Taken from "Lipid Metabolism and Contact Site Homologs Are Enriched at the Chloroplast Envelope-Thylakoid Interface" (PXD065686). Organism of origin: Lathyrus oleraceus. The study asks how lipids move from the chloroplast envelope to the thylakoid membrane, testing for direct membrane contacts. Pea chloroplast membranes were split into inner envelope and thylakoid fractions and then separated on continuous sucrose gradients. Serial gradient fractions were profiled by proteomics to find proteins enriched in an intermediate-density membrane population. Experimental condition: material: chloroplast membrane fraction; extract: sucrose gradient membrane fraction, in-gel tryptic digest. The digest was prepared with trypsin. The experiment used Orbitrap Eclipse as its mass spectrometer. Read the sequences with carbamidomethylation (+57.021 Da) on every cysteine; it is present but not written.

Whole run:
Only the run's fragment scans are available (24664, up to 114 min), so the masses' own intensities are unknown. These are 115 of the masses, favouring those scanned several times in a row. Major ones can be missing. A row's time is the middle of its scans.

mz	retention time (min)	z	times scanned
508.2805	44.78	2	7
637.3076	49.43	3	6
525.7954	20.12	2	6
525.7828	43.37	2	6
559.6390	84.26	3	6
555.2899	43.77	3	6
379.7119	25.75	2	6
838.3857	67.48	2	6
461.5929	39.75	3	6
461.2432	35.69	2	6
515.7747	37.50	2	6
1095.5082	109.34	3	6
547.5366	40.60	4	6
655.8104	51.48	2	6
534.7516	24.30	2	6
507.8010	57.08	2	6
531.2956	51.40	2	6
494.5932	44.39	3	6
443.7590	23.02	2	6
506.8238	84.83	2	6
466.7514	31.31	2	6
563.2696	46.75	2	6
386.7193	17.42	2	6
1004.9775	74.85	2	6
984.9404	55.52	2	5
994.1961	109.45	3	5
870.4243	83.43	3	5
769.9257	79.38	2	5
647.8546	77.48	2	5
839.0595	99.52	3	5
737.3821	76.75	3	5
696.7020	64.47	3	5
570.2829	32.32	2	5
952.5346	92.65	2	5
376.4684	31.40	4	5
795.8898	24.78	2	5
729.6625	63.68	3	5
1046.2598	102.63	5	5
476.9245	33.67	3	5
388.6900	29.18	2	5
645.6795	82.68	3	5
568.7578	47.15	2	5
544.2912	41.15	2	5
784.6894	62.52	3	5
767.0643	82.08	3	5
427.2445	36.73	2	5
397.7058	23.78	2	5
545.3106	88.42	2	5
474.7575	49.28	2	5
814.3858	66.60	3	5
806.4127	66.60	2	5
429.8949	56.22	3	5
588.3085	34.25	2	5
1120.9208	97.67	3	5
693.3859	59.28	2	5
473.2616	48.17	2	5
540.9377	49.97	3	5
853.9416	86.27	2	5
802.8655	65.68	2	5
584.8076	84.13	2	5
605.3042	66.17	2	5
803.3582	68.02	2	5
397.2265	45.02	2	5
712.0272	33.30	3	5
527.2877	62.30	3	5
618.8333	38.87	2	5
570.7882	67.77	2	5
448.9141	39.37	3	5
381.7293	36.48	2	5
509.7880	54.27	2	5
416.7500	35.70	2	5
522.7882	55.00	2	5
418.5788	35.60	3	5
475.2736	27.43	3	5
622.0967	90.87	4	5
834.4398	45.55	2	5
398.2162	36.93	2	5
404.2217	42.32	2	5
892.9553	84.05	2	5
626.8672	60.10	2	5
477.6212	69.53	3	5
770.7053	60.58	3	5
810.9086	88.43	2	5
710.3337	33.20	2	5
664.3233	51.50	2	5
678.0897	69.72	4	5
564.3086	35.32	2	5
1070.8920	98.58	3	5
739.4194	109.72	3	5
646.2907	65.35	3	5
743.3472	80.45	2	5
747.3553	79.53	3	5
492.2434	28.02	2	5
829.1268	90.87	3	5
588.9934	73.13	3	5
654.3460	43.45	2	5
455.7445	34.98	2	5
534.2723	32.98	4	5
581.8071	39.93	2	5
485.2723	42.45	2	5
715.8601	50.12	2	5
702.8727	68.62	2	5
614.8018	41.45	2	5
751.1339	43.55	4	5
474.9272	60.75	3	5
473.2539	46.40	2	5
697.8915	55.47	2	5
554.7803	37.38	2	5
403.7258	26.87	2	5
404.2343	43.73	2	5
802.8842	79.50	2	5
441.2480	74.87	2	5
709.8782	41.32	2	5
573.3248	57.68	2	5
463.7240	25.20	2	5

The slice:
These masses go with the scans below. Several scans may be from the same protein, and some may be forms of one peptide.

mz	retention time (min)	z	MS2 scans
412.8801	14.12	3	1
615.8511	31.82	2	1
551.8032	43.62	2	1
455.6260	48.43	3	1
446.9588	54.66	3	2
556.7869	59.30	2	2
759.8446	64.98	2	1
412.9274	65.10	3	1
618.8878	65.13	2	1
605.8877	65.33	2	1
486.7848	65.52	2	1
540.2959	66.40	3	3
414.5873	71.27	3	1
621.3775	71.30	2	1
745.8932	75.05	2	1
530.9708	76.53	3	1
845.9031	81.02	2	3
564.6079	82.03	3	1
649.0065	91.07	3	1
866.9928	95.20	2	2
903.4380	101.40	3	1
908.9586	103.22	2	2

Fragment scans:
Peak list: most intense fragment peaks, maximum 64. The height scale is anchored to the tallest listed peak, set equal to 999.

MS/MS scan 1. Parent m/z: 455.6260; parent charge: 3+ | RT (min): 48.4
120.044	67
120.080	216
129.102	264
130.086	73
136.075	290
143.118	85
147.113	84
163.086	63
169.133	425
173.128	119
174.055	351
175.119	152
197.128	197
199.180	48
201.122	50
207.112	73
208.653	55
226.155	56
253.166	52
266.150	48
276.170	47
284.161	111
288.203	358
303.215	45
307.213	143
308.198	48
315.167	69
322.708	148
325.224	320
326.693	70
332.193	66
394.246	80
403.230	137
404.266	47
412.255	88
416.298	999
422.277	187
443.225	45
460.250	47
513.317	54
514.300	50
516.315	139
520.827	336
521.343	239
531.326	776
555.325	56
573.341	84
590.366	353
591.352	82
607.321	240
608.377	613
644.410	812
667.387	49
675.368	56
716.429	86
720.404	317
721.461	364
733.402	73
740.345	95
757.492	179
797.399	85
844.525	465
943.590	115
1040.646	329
Fragment assignments:
147.113  y1
303.215  y2
416.298  y3
208.653  y3++
531.326  y4
644.410  y5
322.708  y5++
757.492  y6
844.525  y7
943.590  y8
1040.646  y9
520.827  y9++
226.155  b2
325.224  b3
422.277  b4
521.343  b5
608.377  b6
721.461  b7
129.102  y1-H2O
130.086  y1-NH3
513.317  y4-H2O
514.300  y4-NH3
307.213  b3-H2O
308.198  b3-NH3
404.266  b4-H2O
590.366  b6-H2O
591.352  b6-NH3
169.133  internal-PV-CO
173.128  internal-SI-CO
197.128  internal-PV
201.122  internal-SI
266.150  internal-PVS-H2O
284.161  internal-PVS
Top candidate: KPVPVSILDIRK
Estimated probability: 99%
From: Inactive ATP-dependent zinc metalloprotease FTSHI 2 (KIW84_058165, A0A9D5APW6)

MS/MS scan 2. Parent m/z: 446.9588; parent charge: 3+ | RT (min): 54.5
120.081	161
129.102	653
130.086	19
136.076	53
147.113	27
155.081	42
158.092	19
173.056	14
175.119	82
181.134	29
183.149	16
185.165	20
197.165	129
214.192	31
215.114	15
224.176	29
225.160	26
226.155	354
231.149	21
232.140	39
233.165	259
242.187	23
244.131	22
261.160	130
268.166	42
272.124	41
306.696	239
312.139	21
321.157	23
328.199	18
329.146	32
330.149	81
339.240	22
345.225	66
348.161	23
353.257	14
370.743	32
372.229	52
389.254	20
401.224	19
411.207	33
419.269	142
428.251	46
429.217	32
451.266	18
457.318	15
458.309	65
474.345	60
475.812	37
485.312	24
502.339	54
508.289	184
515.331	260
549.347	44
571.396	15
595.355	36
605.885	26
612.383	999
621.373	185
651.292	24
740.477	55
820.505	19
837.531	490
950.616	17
Fragment assignments:
175.119  y1
232.140  y2
345.225  y3
458.309  y4
515.331  y5
612.383  y6
306.696  y6++
740.477  y7
370.743  y7++
837.531  y8
419.269  y8++
950.616  y9
475.812  y9++
549.347  y10++
605.885  y11++
242.187  b2
389.254  b3
502.339  b4
158.092  y1-NH3
215.114  y2-NH3
328.199  y3-NH3
595.355  y6-NH3
820.505  y8-NH3
224.176  b2-H2O
225.160  b2-NH3
372.229  b3-NH3
485.312  b4-NH3
214.192  a2
474.345  a4
155.081  internal-PG
226.155  internal-PK
233.165  internal-IF-CO
261.160  internal-IF
268.166  internal-PGI
339.240  internal-IPK
120.081  imm. F
Top candidate: KIFIPKPGIIGR
Estimated probability: 99%
From: Inactive ATP-dependent zinc metalloprotease FTSHI 2 (KIW84_058165, A0A9D5APW6)
Likely co-fragmented peptide: DGVIGLYR (2+), giving b2 173.056, b3 272.124, y3 451.266, y4 508.289, y5 621.373

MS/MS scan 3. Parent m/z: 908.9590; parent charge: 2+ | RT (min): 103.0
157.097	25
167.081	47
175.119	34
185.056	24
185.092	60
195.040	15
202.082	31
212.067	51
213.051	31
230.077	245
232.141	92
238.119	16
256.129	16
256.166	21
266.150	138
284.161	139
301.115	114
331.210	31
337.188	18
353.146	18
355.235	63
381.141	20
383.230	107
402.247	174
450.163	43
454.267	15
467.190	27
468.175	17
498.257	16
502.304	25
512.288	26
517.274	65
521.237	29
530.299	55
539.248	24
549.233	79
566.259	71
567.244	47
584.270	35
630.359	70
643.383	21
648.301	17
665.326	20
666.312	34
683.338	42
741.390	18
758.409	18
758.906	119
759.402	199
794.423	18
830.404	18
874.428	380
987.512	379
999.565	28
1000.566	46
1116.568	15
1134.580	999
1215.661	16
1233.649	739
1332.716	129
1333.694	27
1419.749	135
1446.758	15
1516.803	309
Fragment assignments:
175.119  y1
232.141  y2
331.210  y3
402.247  y4
517.274  y5
630.359  y6
759.402  y7
874.428  y8
987.512  y9
1134.580  y10
1233.649  y11
1332.716  y12
1419.749  y13
1516.803  y14
758.906  y14++
794.423  y15++
230.077  b2
301.115  b3
584.270  b6
683.338  b7
830.404  b8
741.390  y7-H2O
1116.568  y10-H2O
212.067  b2-H2O
213.051  b2-NH3
381.141  b4-NH3
467.190  b5-H2O
468.175  b5-NH3
566.259  b6-H2O
567.244  b6-NH3
665.326  b7-H2O
666.312  b7-NH3
202.082  a2
157.097  internal-VG
167.081  internal-PS-H2O
185.092  internal-PS
238.119  internal-APS-H2O
256.129  internal-APS
266.150  internal-PSV-H2O
284.161  internal-PSV
383.230  internal-PSVV
530.299  internal-PSVVF
643.383  internal-PSVVFI
Top candidate: DNAPSVVFIDELDAVGR
Estimated probability: 99%
From: Inactive ATP-dependent zinc metalloprotease FTSHI 2 (KIW84_058165, A0A9D5APW6)

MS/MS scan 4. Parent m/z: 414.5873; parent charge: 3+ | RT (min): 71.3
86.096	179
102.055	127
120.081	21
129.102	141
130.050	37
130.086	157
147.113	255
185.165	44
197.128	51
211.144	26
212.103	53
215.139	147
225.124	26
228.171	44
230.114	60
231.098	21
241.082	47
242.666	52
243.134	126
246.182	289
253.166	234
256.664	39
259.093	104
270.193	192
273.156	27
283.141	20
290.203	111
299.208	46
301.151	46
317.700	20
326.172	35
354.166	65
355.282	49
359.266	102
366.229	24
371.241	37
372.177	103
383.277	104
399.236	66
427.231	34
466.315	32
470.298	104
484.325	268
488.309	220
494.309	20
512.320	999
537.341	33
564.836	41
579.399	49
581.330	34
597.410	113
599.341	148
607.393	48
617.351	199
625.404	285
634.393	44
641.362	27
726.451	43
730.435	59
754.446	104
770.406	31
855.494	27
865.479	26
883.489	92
Fragment assignments:
147.113  y1
246.182  y2
359.266  y3
488.309  y4
617.351  y5
730.435  y6
564.836  y9++
270.193  b2
383.277  b3
512.320  b4
256.664  b4++
625.404  b5
754.446  b6
883.489  b7
129.102  y1-H2O
130.086  y1-NH3
228.171  y2-H2O
470.298  y4-H2O
599.341  y5-H2O
253.166  b2-NH3
494.309  b4-H2O
607.393  b5-H2O
865.479  b7-H2O
355.282  a3
484.325  a4
597.410  a5
726.451  a6
855.494  a7
215.139  internal-LE-CO
225.124  internal-LE-H2O
231.098  internal-EE-CO
241.082  internal-EE-H2O
243.134  internal-LE
259.093  internal-EE
354.166  internal-ELE-H2O
372.177  internal-ELE
399.236  internal-RLE
86.096  imm. L/I
102.055  imm. E
Top candidate: IRLELEEIVK
Estimated probability: 99%
From: Inactive ATP-dependent zinc metalloprotease FTSHI 2 (KIW84_058165, A0A9D5APW6)

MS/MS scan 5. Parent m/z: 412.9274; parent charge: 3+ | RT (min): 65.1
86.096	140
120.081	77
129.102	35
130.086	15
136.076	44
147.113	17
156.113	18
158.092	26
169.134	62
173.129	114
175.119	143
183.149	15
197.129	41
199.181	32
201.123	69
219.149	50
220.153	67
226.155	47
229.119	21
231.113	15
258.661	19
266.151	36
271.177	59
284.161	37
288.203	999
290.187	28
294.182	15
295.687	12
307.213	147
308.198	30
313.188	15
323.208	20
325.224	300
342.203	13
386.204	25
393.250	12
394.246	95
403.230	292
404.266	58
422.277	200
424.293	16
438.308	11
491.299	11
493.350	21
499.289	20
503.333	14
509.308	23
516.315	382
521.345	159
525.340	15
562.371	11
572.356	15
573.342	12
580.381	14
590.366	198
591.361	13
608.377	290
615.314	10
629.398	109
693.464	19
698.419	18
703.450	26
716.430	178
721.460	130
Relative to scan 1, the neutral mass is about 128.10 Da lighter. Shared peaks include scan 1's b2, b3, b4, b5, b6 and b7. Shifted by that mass, divided by the ion's charge: scan 1's y2 to 175.119 (y1 here), y3 to 288.203 (y2 here), y4 to 403.230 (y3 here), y5 to 516.315 (y4 here), y5++ to 258.661 (y4++ here).
Fragment assignments:
175.119  y1
288.203  y2
403.230  y3
516.315  y4
258.661  y4++
629.398  y5
716.430  y6
226.155  b2
325.224  b3
422.277  b4
521.345  b5
608.377  b6
721.460  b7
158.092  y1-NH3
271.177  y2-NH3
386.204  y3-NH3
499.289  y4-NH3
698.419  y6-H2O
307.213  b3-H2O
308.198  b3-NH3
404.266  b4-H2O
503.333  b5-H2O
590.366  b6-H2O
295.687  b6-H2O++
703.450  b7-H2O
493.350  a5
580.381  a6
693.464  a7
169.134  internal-PV-CO
173.129  internal-SI-CO
197.129  internal-PV
201.123  internal-SI
229.119  internal-LD
266.151  internal-PVS-H2O
284.161  internal-PVS
294.182  internal-PVP
342.203  internal-ILD
393.250  internal-PVPV
86.096  imm. L/I
Top candidate: KPVPVSILDIR
Estimated probability: 99%
From: Inactive ATP-dependent zinc metalloprotease FTSHI 2 (KIW84_058165, A0A9D5APW6)

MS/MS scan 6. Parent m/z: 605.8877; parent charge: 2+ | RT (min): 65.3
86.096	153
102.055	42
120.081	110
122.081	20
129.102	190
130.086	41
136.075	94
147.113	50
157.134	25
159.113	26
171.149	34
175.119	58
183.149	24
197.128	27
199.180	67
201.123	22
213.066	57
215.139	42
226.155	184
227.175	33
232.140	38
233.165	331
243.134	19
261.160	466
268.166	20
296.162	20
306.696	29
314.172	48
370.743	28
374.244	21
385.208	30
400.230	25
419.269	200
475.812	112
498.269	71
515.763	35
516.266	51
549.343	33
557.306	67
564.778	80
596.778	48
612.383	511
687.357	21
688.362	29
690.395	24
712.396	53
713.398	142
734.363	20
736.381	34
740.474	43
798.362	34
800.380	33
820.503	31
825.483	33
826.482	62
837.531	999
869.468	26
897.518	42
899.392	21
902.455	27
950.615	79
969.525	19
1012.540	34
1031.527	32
Relative to scan 2, this peptide measures about 128.09 Da lighter. Shared peaks include that scan's y6++, y7, y7++, y8, y8++, y9, y9++ and y10++. Moved by the same mass: that scan's b3 to 261.160 (b2 here), b4 to 374.244 (b3 here).
Fragment assignments:
175.119  y1
232.140  y2
612.383  y6
306.696  y6++
740.474  y7
370.743  y7++
837.531  y8
419.269  y8++
950.615  y9
475.812  y9++
549.343  y10++
261.160  b2
374.244  b3
820.503  y8-NH3
233.165  a2
199.180  internal-II-CO
226.155  internal-PK
227.175  internal-II
268.166  internal-PGI
86.096  imm. L/I
120.081  imm. F
Top candidate: IFIPKPGIIGR
Estimated probability: 99%
From: Inactive ATP-dependent zinc metalloprotease FTSHI 2 (KIW84_058165, A0A9D5APW6)
Likely co-fragmented peptide: VVDALGVPIDGR (2+), giving b3 314.172, b4 385.208, y5 557.306, y7 713.398, y8 826.482, y9 897.518, y10 1012.540

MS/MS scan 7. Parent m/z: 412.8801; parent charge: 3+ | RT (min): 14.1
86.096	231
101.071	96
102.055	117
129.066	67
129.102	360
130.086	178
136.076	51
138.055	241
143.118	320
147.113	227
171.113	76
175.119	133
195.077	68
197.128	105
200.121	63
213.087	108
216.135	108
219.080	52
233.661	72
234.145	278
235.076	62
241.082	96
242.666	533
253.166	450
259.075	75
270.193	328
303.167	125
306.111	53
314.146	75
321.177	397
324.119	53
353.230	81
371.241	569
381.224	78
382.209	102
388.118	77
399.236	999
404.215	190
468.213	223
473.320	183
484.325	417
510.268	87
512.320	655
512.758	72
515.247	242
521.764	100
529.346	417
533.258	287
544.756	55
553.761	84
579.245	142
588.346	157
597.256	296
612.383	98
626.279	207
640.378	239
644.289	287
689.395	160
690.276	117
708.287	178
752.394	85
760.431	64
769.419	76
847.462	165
Fragment assignments:
147.113  y1
234.145  y2
321.177  y3
468.213  y4
597.256  y5
270.193  b2
399.236  b3
200.121  b3++
512.320  b4
640.378  b5
769.419  b6
129.102  y1-H2O
130.086  y1-NH3
216.135  y2-H2O
303.167  y3-H2O
404.215  y4-CH4SO
533.258  y5-CH4SO
579.245  y5-H2O
708.287  y6-NH3
553.761  y9-NH3++
253.166  b2-NH3
381.224  b3-H2O
382.209  b3-NH3
752.394  b6-NH3
371.241  a3
484.325  a4
612.383  a5
235.076  internal-M(ox)S
86.096  imm. L/I
101.071  imm. Q
102.055  imm. E
Top candidate: LRELQEM(ox)SSK
Estimated probability: 99%
From: Inactive ATP-dependent zinc metalloprotease FTSHI 2 (KIW84_058165, A0A9D5APW6)
Likely co-fragmented peptide: AVAM(ox)SATDGLKR (3+), giving b2 171.113, y1 175.119, y4 473.320, y5 588.346, y6 689.395, y7 760.431, y8 847.462

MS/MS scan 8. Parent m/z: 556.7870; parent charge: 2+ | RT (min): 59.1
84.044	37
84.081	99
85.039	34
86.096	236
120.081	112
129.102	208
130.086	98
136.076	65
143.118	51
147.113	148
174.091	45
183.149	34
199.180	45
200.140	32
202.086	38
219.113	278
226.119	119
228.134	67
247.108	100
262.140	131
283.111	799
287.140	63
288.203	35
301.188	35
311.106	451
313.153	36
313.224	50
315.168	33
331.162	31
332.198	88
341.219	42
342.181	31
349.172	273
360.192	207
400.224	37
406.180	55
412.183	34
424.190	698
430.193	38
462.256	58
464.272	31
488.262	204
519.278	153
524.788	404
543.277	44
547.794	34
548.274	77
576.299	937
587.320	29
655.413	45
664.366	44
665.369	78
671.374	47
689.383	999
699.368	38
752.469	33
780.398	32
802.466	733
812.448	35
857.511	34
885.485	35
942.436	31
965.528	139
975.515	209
Fragment assignments:
147.113  y1
262.140  y2
349.172  y3
462.256  y4
519.278  y5
576.299  y6
689.383  y7
802.466  y8
965.528  y9
311.106  b2
424.190  b3
129.102  y1-H2O
130.086  y1-NH3
331.162  y3-H2O
671.374  y7-H2O
247.108  b2-CH4SO
360.192  b3-CH4SO
406.180  b3-H2O
587.320  b6-CH4SO
283.111  a2
524.788  parent-CH4SO++
548.274  parent-NH3++
228.134  internal-LGG
315.168  internal-GGLS
341.219  internal-LLGG
84.081  imm. K-NH3
86.096  imm. L/I
136.076  imm. Y
Top candidate: M(ox)YLLGGLSDK
Estimated probability: 99%
From: Inactive ATP-dependent zinc metalloprotease FTSHI 2 (KIW84_058165, A0A9D5APW6)

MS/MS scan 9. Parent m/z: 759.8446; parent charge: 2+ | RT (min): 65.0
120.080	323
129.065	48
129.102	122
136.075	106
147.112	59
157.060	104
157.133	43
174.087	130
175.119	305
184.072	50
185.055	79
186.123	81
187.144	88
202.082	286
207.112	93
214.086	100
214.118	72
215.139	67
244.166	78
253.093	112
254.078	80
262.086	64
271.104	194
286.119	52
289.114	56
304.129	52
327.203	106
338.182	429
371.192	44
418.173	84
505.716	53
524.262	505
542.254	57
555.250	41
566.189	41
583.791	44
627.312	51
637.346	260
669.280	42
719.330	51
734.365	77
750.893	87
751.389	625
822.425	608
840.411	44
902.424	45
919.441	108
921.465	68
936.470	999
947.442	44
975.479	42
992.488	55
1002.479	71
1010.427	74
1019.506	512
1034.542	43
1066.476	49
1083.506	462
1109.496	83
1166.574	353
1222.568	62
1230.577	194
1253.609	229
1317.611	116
Fragment assignments:
175.119  y1
338.182  y2
524.262  y3
637.346  y4
751.389  y5
822.425  y6
936.470  y7
1083.506  y8
542.254  y8++
1230.577  y9
1317.611  y10
202.082  b2
289.114  b3
734.365  y5-NH3
919.441  y7-NH3
1019.506  y8-CH4SO
1066.476  y8-NH3
1166.574  y9-CH4SO
1253.609  y10-CH4SO
184.072  b2-H2O
185.055  b2-NH3
271.104  b3-H2O
418.173  b4-H2O
566.189  b5-NH3
174.087  a2
262.086  internal-M(ox)N
120.080  imm. F
136.075  imm. Y
Top candidate: NSSFM(ox)NANLWYR
Estimated probability: 99%
From: Inactive ATP-dependent zinc metalloprotease FTSHI 2 (KIW84_058165, A0A9D5APW6)

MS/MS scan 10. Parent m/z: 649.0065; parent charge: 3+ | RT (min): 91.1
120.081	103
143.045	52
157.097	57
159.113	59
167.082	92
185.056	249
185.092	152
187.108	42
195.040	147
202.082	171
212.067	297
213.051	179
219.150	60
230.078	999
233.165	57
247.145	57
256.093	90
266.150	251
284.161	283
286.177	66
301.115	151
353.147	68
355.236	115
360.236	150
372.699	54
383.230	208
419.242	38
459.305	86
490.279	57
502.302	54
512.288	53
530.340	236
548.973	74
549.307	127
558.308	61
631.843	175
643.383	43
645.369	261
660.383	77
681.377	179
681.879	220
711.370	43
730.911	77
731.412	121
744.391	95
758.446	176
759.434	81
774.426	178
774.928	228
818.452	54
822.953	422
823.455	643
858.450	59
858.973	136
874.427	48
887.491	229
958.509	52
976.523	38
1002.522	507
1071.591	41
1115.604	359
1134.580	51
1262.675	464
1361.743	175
Compared with scan 3, this peptide measures about 128.09 Da heavier. Recurring here: that scan's b2 and b3. Shifted by that mass: scan 3's y2 to 360.236 (y3 here), y3 to 459.305 (y4 here), y4 to 530.340 (y5 here), y5 to 645.369 (y6 here), y7 to 887.491 (y8 here).
Fragment assignments:
360.236  y3
459.305  y4
530.340  y5
645.369  y6
887.491  y8
1002.522  y9
1115.604  y10
558.308  y10++
1262.675  y11
631.843  y11++
1361.743  y12
681.377  y12++
730.911  y13++
774.426  y14++
822.953  y15++
548.973  y15+++
230.078  b2
301.115  b3
549.307  y10-H2O++
212.067  b2-H2O
213.051  b2-NH3
202.082  a2
157.097  internal-VG
159.113  internal-SV-CO
167.082  internal-PS-H2O
185.092  internal-PS
187.108  internal-SV
219.150  internal-VF-CO
247.145  internal-VF
266.150  internal-PSV-H2O
284.161  internal-PSV
286.177  internal-SVV
383.230  internal-PSVV
643.383  internal-PSVVFI
120.081  imm. F
681.879  y12++ M+1
731.412  y13++ M+1
774.928  y14++ M+1
823.455  y15++ M+1
Top candidate: DNAPSVVFIDELDAVGRK
Estimated probability: 99%
From: Inactive ATP-dependent zinc metalloprotease FTSHI 2 (KIW84_058165, A0A9D5APW6)
Likely co-fragmented peptide: DPNATVIM(ox)LGTGTGIAPFR (3+), giving y3 419.242, y4 490.279, y6 660.383, b7 711.370, y8 818.452, y10 976.523

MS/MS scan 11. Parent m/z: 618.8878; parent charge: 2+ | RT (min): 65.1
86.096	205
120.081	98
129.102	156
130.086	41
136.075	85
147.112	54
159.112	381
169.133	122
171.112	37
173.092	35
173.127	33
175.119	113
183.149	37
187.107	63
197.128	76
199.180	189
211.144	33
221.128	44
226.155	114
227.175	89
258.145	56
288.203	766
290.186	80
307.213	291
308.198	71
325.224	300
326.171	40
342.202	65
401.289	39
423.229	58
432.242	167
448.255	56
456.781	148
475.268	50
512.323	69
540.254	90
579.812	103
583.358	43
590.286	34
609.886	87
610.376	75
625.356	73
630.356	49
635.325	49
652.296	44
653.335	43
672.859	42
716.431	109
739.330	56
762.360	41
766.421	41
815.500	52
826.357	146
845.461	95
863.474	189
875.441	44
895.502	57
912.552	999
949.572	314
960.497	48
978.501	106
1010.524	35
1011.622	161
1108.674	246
The same neutral mass as scan 5, in a different charge state and at about the same time. Recurring here: that scan's b2, b3, y1, y2 and y6.
Fragment assignments:
175.119  y1
288.203  y2
716.431  y6
815.500  y7
912.552  y8
456.781  y8++
1011.622  y9
1108.674  y10
226.155  b2
325.224  b3
949.572  b9
307.213  b3-H2O
308.198  b3-NH3
609.886  parent-H2O++
610.376  parent-NH3++
159.112  internal-VS-CO
169.133  internal-PV-CO
187.107  internal-VS
197.128  internal-PV
199.180  internal-IL-CO
227.175  internal-IL
342.202  internal-ILD
625.356  internal-PVSILD
86.096  imm. L/I
Top candidate: KPVPVSILDIR
Estimated probability: 99%
From: Inactive ATP-dependent zinc metalloprotease FTSHI 2 (KIW84_058165, A0A9D5APW6)

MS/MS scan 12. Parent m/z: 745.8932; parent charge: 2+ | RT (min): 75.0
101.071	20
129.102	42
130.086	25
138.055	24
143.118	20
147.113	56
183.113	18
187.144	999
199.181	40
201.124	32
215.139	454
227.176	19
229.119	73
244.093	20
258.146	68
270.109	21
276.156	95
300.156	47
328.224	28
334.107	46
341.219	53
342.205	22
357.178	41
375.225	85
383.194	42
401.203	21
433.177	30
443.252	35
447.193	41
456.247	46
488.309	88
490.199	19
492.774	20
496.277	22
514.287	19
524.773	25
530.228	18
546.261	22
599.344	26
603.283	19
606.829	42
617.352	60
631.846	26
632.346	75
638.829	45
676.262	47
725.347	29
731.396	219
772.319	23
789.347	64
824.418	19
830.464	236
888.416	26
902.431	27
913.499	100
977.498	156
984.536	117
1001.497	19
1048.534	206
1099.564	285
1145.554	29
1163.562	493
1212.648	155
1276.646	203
Fragment assignments:
147.113  y1
276.156  y2
375.225  y3
488.309  y4
617.352  y5
731.396  y6
830.464  y7
977.498  y8
1048.534  y9
524.773  y9++
1163.562  y10
1276.646  y11
638.829  y11++
215.139  b2
328.224  b3
443.252  b4
514.287  b5
129.102  y1-H2O
130.086  y1-NH3
258.146  y2-H2O
599.344  y5-H2O
913.499  y8-CH4SO
984.536  y9-CH4SO
492.774  y9-CH4SO++
1099.564  y10-CH4SO
1145.554  y10-H2O
1212.648  y11-CH4SO
606.829  y11-CH4SO++
496.277  b5-H2O
187.144  a2
199.181  internal-LI-CO
201.124  internal-ID-CO
227.176  internal-LI
229.119  internal-ID
244.093  internal-NE
300.156  internal-IDA
334.107  internal-DAM(ox)
342.205  internal-LID
357.178  internal-NEL
433.177  internal-DAM(ox)V
447.193  internal-IDAM(ox)
456.247  internal-VNEL
490.199  internal-M(ox)VNE
Top candidate: TLIDAM(ox)VNELVEK
Estimated probability: 99%
From: Inactive ATP-dependent zinc metalloprotease FTSHI 2 (KIW84_058165, A0A9D5APW6)

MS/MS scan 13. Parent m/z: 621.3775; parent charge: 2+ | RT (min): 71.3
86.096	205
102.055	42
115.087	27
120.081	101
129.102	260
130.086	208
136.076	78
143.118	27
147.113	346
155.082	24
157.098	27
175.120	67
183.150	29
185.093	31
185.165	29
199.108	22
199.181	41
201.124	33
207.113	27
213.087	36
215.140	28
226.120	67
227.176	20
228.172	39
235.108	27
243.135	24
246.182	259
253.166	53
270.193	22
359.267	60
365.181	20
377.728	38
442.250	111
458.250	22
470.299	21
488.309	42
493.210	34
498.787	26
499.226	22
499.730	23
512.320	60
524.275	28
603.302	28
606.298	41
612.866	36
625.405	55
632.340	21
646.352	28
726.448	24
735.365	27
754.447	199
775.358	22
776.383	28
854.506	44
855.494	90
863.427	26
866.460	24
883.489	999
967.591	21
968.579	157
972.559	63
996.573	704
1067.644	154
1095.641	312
Same neutral mass as scan 4, at another charge and at about the same time. Shared peaks include that scan's b4, b5, b6, b7, y1, y2, y3 and y4.
Fragment assignments:
147.113  y1
246.182  y2
359.267  y3
488.309  y4
972.559  y8
270.193  b2
512.320  b4
625.405  b5
754.447  b6
377.728  b6++
883.489  b7
442.250  b7++
996.573  b8
498.787  b8++
1095.641  b9
129.102  y1-H2O
130.086  y1-NH3
228.172  y2-H2O
470.299  y4-H2O
253.166  b2-NH3
866.460  b7-NH3
726.448  a6
855.494  a7
968.579  a8
1067.644  a9
612.866  parent-NH3++
215.140  internal-LE-CO
243.135  internal-LE
86.096  imm. L/I
102.055  imm. E
Top candidate: IRLELEEIVK
Estimated probability: 99%
From: Inactive ATP-dependent zinc metalloprotease FTSHI 2 (KIW84_058165, A0A9D5APW6)

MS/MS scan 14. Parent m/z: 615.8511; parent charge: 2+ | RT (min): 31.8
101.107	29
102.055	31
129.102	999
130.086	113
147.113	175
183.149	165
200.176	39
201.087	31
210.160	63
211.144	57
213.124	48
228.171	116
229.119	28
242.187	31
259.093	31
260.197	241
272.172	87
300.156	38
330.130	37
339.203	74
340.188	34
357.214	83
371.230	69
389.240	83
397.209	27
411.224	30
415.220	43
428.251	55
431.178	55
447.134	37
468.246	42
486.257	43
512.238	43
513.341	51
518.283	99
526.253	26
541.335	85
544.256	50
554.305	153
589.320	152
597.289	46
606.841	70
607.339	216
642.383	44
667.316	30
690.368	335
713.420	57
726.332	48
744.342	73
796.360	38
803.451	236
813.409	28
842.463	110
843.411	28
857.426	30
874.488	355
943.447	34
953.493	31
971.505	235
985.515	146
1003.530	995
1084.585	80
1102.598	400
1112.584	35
Fragment assignments:
147.113  y1
260.197  y2
389.240  y3
518.283  y4
589.320  y5
690.368  y6
803.451  y7
874.488  y8
1003.530  y9
1102.598  y10
228.171  b2
357.214  b3
428.251  b4
541.335  b5
642.383  b6
713.420  b7
842.463  b8
971.505  b9
486.257  b9++
1084.585  b10
129.102  y1-H2O
130.086  y1-NH3
242.187  y2-H2O
371.230  y3-H2O
985.515  y9-H2O
210.160  b2-H2O
211.144  b2-NH3
339.203  b3-H2O
340.188  b3-NH3
411.224  b4-NH3
953.493  b9-H2O
101.107  a1
200.176  a2
513.341  a5
606.841  parent-H2O++
607.339  parent-NH3++
201.087  internal-EA
229.119  internal-VE
259.093  internal-EE
300.156  internal-VEA
330.130  internal-AEE
415.220  internal-EALT
431.178  internal-TAEE
102.055  imm. E
Top candidate: KVEALTAEELK
Estimated probability: 99%
From: Inactive ATP-dependent zinc metalloprotease FTSHI 2 (KIW84_058165, A0A9D5APW6)

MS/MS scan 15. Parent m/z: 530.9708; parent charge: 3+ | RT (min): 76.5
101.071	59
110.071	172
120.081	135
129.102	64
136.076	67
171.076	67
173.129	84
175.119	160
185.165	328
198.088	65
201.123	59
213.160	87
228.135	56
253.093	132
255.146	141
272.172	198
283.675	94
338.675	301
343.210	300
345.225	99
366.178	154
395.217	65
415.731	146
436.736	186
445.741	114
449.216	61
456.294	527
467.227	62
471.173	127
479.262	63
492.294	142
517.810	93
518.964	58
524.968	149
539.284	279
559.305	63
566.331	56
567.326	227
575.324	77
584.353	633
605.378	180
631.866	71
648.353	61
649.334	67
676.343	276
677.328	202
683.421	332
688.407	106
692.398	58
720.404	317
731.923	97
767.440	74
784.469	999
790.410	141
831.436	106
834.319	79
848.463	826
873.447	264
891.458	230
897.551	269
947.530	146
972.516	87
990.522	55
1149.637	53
Fragment assignments:
175.119  y1
272.172  y2
343.210  y3
456.294  y4
584.353  y5
683.421  y6
784.469  y7
897.551  y8
517.810  y9++
1149.637  y10
575.324  y10++
631.866  y11++
688.407  y12++
731.923  y13++
255.146  y2-NH3
567.326  y5-NH3
767.440  y7-NH3
198.088  b2-H2O
539.284  b5-H2O
676.343  b6-H2O
677.328  b6-NH3
338.675  b6-H2O++
790.410  b7-NH3
395.217  b7-H2O++
891.458  b8-NH3
445.741  b8-H2O++
990.522  b9-NH3
559.305  b10-H2O++
101.071  a1
524.968  parent-H2O+++
173.129  internal-SL-CO
201.123  internal-SL
228.135  internal-VQ
253.093  internal-DH
366.178  internal-IDH
467.227  internal-DHIT
479.262  internal-LIDH
110.071  imm. H
Top candidate: QSLIDHITVQLAPR
Estimated probability: 99%
From: Inactive ATP-dependent zinc metalloprotease FTSHI 2 (KIW84_058165, A0A9D5APW6)

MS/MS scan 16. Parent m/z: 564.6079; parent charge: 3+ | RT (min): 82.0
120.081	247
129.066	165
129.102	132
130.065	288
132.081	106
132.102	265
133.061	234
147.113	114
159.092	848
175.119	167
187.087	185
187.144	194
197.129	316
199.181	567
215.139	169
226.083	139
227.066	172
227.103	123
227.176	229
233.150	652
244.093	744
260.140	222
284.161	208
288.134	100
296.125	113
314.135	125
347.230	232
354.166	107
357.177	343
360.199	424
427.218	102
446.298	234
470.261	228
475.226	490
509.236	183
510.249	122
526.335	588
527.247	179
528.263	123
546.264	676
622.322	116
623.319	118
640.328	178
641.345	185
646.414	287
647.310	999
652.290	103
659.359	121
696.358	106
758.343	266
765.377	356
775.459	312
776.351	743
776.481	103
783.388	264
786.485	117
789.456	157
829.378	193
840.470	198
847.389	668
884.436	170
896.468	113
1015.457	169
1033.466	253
Fragment assignments:
175.119  y1
360.199  y3
475.226  y4
546.264  y5
647.310  y6
776.351  y7
847.389  y8
1033.466  y9
244.093  b2
357.177  b3
758.343  y7-H2O
829.378  y8-H2O
1015.457  y9-H2O
226.083  b2-H2O
227.066  b2-NH3
527.247  b5-H2O
640.328  b6-H2O
187.144  internal-TI-CO
197.129  internal-TI-H2O
215.139  internal-TI
159.092  imm. W
Top candidate: DQLSTIWAETADNAR with an M+1 precursor
Estimated probability: 99%
From: Inactive ATP-dependent zinc metalloprotease FTSHI 2 (KIW84_058165, A0A9D5APW6)

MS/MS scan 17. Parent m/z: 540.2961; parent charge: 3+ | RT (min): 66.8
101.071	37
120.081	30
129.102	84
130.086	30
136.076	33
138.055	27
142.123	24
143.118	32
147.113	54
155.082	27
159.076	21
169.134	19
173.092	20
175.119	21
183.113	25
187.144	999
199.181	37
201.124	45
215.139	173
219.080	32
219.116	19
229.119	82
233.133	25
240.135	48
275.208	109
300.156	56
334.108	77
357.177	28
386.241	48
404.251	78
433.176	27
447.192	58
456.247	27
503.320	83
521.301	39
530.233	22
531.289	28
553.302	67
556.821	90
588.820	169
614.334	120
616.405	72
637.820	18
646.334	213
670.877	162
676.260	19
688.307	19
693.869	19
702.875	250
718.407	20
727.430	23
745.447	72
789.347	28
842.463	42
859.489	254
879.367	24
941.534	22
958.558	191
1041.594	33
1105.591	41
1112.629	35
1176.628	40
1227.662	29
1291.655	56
Compared with scan 12, this peptide measures about 128.09 Da heavier. Recurring here: that scan's b2 and y1. Shifted by that mass: scan 12's y2 to 404.251 (y3 here), y3 to 503.320 (y4 here), y4 to 616.405 (y5 here), y5 to 745.447 (y6 here), y6 to 859.489 (y7 here).
Fragment assignments:
147.113  y1
275.208  y2
404.251  y3
503.320  y4
616.405  y5
745.447  y6
859.489  y7
958.558  y8
1105.591  y9
553.302  y9++
1176.628  y10
588.820  y10++
1291.655  y11
646.334  y11++
702.875  y12++
215.139  b2
129.102  y1-H2O
130.086  y1-NH3
386.241  y3-H2O
727.430  y6-H2O
842.463  y7-NH3
941.534  y8-NH3
1041.594  y9-CH4SO
521.301  y9-CH4SO++
1112.629  y10-CH4SO
556.821  y10-CH4SO++
1227.662  y11-CH4SO
614.334  y11-CH4SO++
637.820  y11-NH3++
670.877  y12-CH4SO++
693.869  y12-H2O++
187.144  a2
201.124  internal-ID-CO
219.080  internal-AM(ox)
229.119  internal-ID
300.156  internal-IDA
334.108  internal-DAM(ox)
357.177  internal-NEL
433.176  internal-DAM(ox)V
447.192  internal-IDAM(ox)
456.247  internal-VNEL
Top candidate: TLIDAM(ox)VNELVEKK
Estimated probability: 99%
From: Inactive ATP-dependent zinc metalloprotease FTSHI 2 (KIW84_058165, A0A9D5APW6)

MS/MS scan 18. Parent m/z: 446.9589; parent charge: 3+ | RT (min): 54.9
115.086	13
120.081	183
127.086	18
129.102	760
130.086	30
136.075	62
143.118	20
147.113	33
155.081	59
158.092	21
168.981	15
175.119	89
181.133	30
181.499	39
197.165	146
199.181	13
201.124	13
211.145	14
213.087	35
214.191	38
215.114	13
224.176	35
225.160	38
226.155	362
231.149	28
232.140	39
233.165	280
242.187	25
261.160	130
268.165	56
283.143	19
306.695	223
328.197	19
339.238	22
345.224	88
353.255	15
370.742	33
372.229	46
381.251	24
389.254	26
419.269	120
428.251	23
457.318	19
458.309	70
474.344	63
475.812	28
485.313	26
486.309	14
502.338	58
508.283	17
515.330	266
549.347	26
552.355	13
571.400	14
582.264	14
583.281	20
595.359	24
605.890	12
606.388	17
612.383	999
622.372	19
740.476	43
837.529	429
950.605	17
Same precursor as scan 2 and at about the same time. Shared peaks include that scan's y6++, y7, y7++, y8, y8++, y9++, y10++ and y11++.
Fragment assignments:
175.119  y1
232.140  y2
345.224  y3
458.309  y4
515.330  y5
612.383  y6
306.695  y6++
740.476  y7
370.742  y7++
837.529  y8
419.269  y8++
475.812  y9++
549.347  y10++
605.890  y11++
242.187  b2
389.254  b3
502.338  b4
158.092  y1-NH3
215.114  y2-NH3
328.197  y3-NH3
595.359  y6-NH3
224.176  b2-H2O
225.160  b2-NH3
372.229  b3-NH3
485.313  b4-NH3
214.191  a2
474.344  a4
127.086  internal-PG-CO
155.081  internal-PG
211.145  internal-IP
226.155  internal-PK
233.165  internal-IF-CO
261.160  internal-IF
268.165  internal-PGI
339.238  internal-IPK
381.251  internal-PGII
486.309  internal-FIPK
120.081  imm. F
606.388  y11++ M+1
Top candidate: KIFIPKPGIIGR
Estimated probability: 99%
From: Inactive ATP-dependent zinc metalloprotease FTSHI 2 (KIW84_058165, A0A9D5APW6)

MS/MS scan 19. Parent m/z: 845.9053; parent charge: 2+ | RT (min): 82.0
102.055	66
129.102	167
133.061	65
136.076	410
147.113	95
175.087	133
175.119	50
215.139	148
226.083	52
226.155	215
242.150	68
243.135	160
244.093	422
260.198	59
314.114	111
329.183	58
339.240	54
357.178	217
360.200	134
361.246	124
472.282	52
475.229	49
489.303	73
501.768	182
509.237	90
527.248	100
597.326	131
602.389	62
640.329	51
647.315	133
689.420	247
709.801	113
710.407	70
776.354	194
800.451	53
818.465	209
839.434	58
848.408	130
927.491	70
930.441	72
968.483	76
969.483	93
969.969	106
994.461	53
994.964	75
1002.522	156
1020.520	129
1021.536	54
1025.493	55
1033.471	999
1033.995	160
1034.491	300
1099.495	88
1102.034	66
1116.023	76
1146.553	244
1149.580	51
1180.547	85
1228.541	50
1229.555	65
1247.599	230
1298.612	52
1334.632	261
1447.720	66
Fragment assignments:
175.119  y1
360.200  y3
475.229  y4
647.315  y6
776.354  y7
1033.471  y9
1146.553  y10
1247.599  y11
1334.632  y12
1447.720  y13
244.093  b2
357.178  b3
226.083  b2-H2O
527.248  b5-H2O
640.329  b6-H2O
329.183  a3
102.055  imm. E
Top candidate: DQLSTIWAETADNAR
Estimated probability: 99%
From: Inactive ATP-dependent zinc metalloprotease FTSHI 2 (KIW84_058165, A0A9D5APW6)

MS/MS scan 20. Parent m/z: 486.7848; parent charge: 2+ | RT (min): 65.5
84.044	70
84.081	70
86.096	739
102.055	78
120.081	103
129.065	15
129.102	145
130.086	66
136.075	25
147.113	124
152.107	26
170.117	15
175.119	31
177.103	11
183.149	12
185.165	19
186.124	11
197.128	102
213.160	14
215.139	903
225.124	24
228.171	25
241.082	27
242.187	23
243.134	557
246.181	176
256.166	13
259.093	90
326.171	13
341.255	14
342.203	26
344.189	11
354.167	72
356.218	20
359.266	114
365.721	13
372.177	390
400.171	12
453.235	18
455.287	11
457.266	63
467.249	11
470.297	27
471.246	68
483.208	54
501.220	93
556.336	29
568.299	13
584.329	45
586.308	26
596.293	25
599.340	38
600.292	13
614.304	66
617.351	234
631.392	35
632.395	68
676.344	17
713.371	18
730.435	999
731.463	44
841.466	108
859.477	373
Against scan 4, the neutral mass is about 269.19 Da lighter. The peaks in common include that scan's y1, y2, y3, y5 and y6. Shifted by that mass: scan 4's b4 to 243.134 (b2 here), b5 to 356.218 (b3 here), b7 to 614.304 (b5 here).
Fragment assignments:
147.113  y1
246.181  y2
359.266  y3
617.351  y5
730.435  y6
365.721  y6++
859.477  y7
243.134  b2
356.218  b3
614.304  b5
129.102  y1-H2O
130.086  y1-NH3
228.171  y2-H2O
341.255  y3-H2O
470.297  y4-H2O
599.340  y5-H2O
841.466  y7-H2O
225.124  b2-H2O
467.249  b4-H2O
596.293  b5-H2O
215.139  a2
586.308  a5
185.165  internal-IV-CO
213.160  internal-IV
241.082  internal-EE-H2O
259.093  internal-EE
342.203  internal-EIV
354.167  internal-ELE-H2O
372.177  internal-ELE
471.246  internal-EEIV
501.220  internal-ELEE
84.044  imm. E-H2O
84.081  imm. K-NH3
86.096  imm. L/I
102.055  imm. E
Top candidate: LELEEIVK
Estimated probability: 99%
From: Inactive ATP-dependent zinc metalloprotease FTSHI 2 (KIW84_058165, A0A9D5APW6)

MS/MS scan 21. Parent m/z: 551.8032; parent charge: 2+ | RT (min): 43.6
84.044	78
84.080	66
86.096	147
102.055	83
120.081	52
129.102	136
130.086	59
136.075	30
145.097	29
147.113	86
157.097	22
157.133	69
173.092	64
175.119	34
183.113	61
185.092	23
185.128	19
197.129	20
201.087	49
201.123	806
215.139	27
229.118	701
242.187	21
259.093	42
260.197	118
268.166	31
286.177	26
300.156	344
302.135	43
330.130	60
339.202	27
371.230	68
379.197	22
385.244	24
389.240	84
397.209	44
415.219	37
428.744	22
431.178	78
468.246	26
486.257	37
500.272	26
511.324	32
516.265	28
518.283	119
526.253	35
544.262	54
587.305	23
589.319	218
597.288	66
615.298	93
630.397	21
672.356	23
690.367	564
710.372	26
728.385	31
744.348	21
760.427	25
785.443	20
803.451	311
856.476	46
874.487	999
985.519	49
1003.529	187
Relative to scan 14, this peptide measures about 128.10 Da lighter. Shared peaks include scan 14's y2, y3, y4, y5, y6, y7, y8 and y9. Moved by the same mass: scan 14's b3 to 229.118 (b2 here), b4 to 300.156 (b3 here).
Fragment assignments:
147.113  y1
260.197  y2
389.240  y3
518.283  y4
589.319  y5
690.367  y6
803.451  y7
874.487  y8
1003.529  y9
229.118  b2
300.156  b3
129.102  y1-H2O
130.086  y1-NH3
242.187  y2-H2O
371.230  y3-H2O
500.272  y4-H2O
672.356  y6-H2O
785.443  y7-H2O
856.476  y8-H2O
428.744  y8-H2O++
985.519  y9-H2O
201.123  a2
145.097  internal-TA-CO
157.133  internal-AL-CO
173.092  internal-TA
185.128  internal-AL
197.129  internal-LT-H2O
201.087  internal-EA
215.139  internal-LT
259.093  internal-EE
268.166  internal-ALT-H2O
286.177  internal-ALT
302.135  internal-TAE
330.130  internal-AEE
415.219  internal-EALT
431.178  internal-TAEE
84.044  imm. E-H2O
84.080  imm. K-NH3
86.096  imm. L/I
102.055  imm. E
Top candidate: VEALTAEELK
Estimated probability: 99%
From: Inactive ATP-dependent zinc metalloprotease FTSHI 2 (KIW84_058165, A0A9D5APW6)

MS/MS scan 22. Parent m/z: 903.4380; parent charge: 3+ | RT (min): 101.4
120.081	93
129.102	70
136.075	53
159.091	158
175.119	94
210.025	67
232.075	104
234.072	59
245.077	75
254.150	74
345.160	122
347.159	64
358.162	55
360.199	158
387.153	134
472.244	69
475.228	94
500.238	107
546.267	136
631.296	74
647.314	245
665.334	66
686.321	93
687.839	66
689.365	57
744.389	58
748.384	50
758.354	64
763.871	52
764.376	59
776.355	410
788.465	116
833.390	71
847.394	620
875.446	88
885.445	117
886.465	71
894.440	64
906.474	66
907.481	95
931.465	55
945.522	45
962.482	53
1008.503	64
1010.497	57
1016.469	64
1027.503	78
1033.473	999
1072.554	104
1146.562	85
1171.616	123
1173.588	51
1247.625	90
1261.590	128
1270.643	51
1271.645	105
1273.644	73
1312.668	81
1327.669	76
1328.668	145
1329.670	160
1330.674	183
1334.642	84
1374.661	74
Against scan 19, the neutral mass is about 1017.50 Da heavier. Recurring here: scan 19's y1, y3, y4, y6, y7, y9, y10 and y12. Moved by the same mass: that scan's b2 to 1261.590 (b11 here), b3 to 1374.661 (b12 here).
Fragment assignments:
175.119  y1
360.199  y3
475.228  y4
546.267  y5
647.314  y6
776.355  y7
847.394  y8
1033.473  y9
1146.562  y10
1334.642  y12
387.153  b4
500.238  b5
686.321  b6
833.390  b7
1261.590  b11
631.296  b11++
1374.661  b12
687.839  b12++
931.465  b16++
758.354  y7-H2O
472.244  a5
245.077  internal-DE
358.162  internal-DEI
120.081  imm. F
159.091  imm. W
Top candidate: AADEIWFGKDQLSTIWAETADNAR
Estimated probability: 99%
From: Inactive ATP-dependent zinc metalloprotease FTSHI 2 (KIW84_058165, A0A9D5APW6)

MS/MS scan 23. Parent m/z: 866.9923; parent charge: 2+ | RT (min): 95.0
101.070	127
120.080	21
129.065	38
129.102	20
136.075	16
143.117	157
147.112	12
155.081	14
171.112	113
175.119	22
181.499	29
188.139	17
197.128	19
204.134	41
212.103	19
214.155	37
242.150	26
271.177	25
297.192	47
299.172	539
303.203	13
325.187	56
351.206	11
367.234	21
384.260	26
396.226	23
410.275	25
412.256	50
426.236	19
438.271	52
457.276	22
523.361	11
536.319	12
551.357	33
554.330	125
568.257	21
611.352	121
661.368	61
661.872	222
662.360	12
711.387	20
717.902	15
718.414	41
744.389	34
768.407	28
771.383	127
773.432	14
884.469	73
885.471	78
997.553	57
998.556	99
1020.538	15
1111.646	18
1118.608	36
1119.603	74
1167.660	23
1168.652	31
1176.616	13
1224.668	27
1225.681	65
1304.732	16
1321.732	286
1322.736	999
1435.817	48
Fragment assignments:
147.112  y1
204.134  y2
303.203  y3
457.276  y5
554.330  y6
611.352  y7
771.383  y8
884.469  y9
997.553  y10
1167.660  y12
1224.668  y13
1321.732  y14
661.368  y14++
717.902  y15++
171.112  b2
299.172  b3
412.256  b4
129.102  y1-H2O
773.432  y16-NH3++
143.117  a2
271.177  a3
384.260  a4
155.081  internal-PG
212.103  internal-PGG
214.155  internal-LQ-CO
242.150  internal-LQ
325.187  internal-IPGG
351.206  internal-PPGV
396.226  internal-QIPG
438.271  internal-PGGIL
551.357  internal-PGGILL
101.070  imm. Q
885.471  y9 M+1
Top candidate: GLQIPGGILLCGPPGVGK
Estimated probability: 99%
From: Inactive ATP-dependent zinc metalloprotease FTSHI 2 (KIW84_058165, A0A9D5APW6)

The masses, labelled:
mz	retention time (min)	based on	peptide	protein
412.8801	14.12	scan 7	LRELQEM(ox)SSK	Inactive ATP-dependent zinc metalloprotease FTSHI 2 (A0A9D5APW6)
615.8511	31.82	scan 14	KVEALTAEELK	Inactive ATP-dependent zinc metalloprotease FTSHI 2 (A0A9D5APW6)
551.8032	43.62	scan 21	VEALTAEELK	Inactive ATP-dependent zinc metalloprotease FTSHI 2 (A0A9D5APW6)
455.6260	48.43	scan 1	KPVPVSILDIRK	Inactive ATP-dependent zinc metalloprotease FTSHI 2 (A0A9D5APW6)
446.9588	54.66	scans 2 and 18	KIFIPKPGIIGR	Inactive ATP-dependent zinc metalloprotease FTSHI 2 (A0A9D5APW6)
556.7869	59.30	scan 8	M(ox)YLLGGLSDK	Inactive ATP-dependent zinc metalloprotease FTSHI 2 (A0A9D5APW6)
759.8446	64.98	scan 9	NSSFM(ox)NANLWYR	Inactive ATP-dependent zinc metalloprotease FTSHI 2 (A0A9D5APW6)
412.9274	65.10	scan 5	KPVPVSILDIR	Inactive ATP-dependent zinc metalloprotease FTSHI 2 (A0A9D5APW6)
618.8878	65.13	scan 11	KPVPVSILDIR	Inactive ATP-dependent zinc metalloprotease FTSHI 2 (A0A9D5APW6)
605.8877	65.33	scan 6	IFIPKPGIIGR	Inactive ATP-dependent zinc metalloprotease FTSHI 2 (A0A9D5APW6)
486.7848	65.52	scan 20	LELEEIVK	Inactive ATP-dependent zinc metalloprotease FTSHI 2 (A0A9D5APW6)
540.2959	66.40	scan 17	TLIDAM(ox)VNELVEKK	Inactive ATP-dependent zinc metalloprotease FTSHI 2 (A0A9D5APW6)
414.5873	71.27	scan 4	IRLELEEIVK	Inactive ATP-dependent zinc metalloprotease FTSHI 2 (A0A9D5APW6)
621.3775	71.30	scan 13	IRLELEEIVK	Inactive ATP-dependent zinc metalloprotease FTSHI 2 (A0A9D5APW6)
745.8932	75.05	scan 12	TLIDAM(ox)VNELVEK	Inactive ATP-dependent zinc metalloprotease FTSHI 2 (A0A9D5APW6)
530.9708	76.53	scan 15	QSLIDHITVQLAPR	Inactive ATP-dependent zinc metalloprotease FTSHI 2 (A0A9D5APW6)
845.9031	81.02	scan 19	DQLSTIWAETADNAR	Inactive ATP-dependent zinc metalloprotease FTSHI 2 (A0A9D5APW6)
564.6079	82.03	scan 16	DQLSTIWAETADNAR with an M+1 precursor	Inactive ATP-dependent zinc metalloprotease FTSHI 2 (A0A9D5APW6)
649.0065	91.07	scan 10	DNAPSVVFIDELDAVGRK	Inactive ATP-dependent zinc metalloprotease FTSHI 2 (A0A9D5APW6)
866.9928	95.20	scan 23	GLQIPGGILLCGPPGVGK	Inactive ATP-dependent zinc metalloprotease FTSHI 2 (A0A9D5APW6)
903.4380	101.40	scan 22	AADEIWFGKDQLSTIWAETADNAR	Inactive ATP-dependent zinc metalloprotease FTSHI 2 (A0A9D5APW6)
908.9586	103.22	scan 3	DNAPSVVFIDELDAVGR	Inactive ATP-dependent zinc metalloprotease FTSHI 2 (A0A9D5APW6)

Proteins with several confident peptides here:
- Scans 1, 2, 3, 4, 5, 6, 7, 8, 9, 10, 11, 12, 13, 14, 15, 16, 17, 18, 19, 20, 21, 22 and 23: 19 peptides of Inactive ATP-dependent zinc metalloprotease FTSHI 2 (KIW84_058165, A0A9D5APW6). These scans cover residues 100-110, 299-310, 433-442, 454-471, 515-532, 589-600, 736-773, 778-787, 827-840, 858-869 and 872-881 of its 888 residues.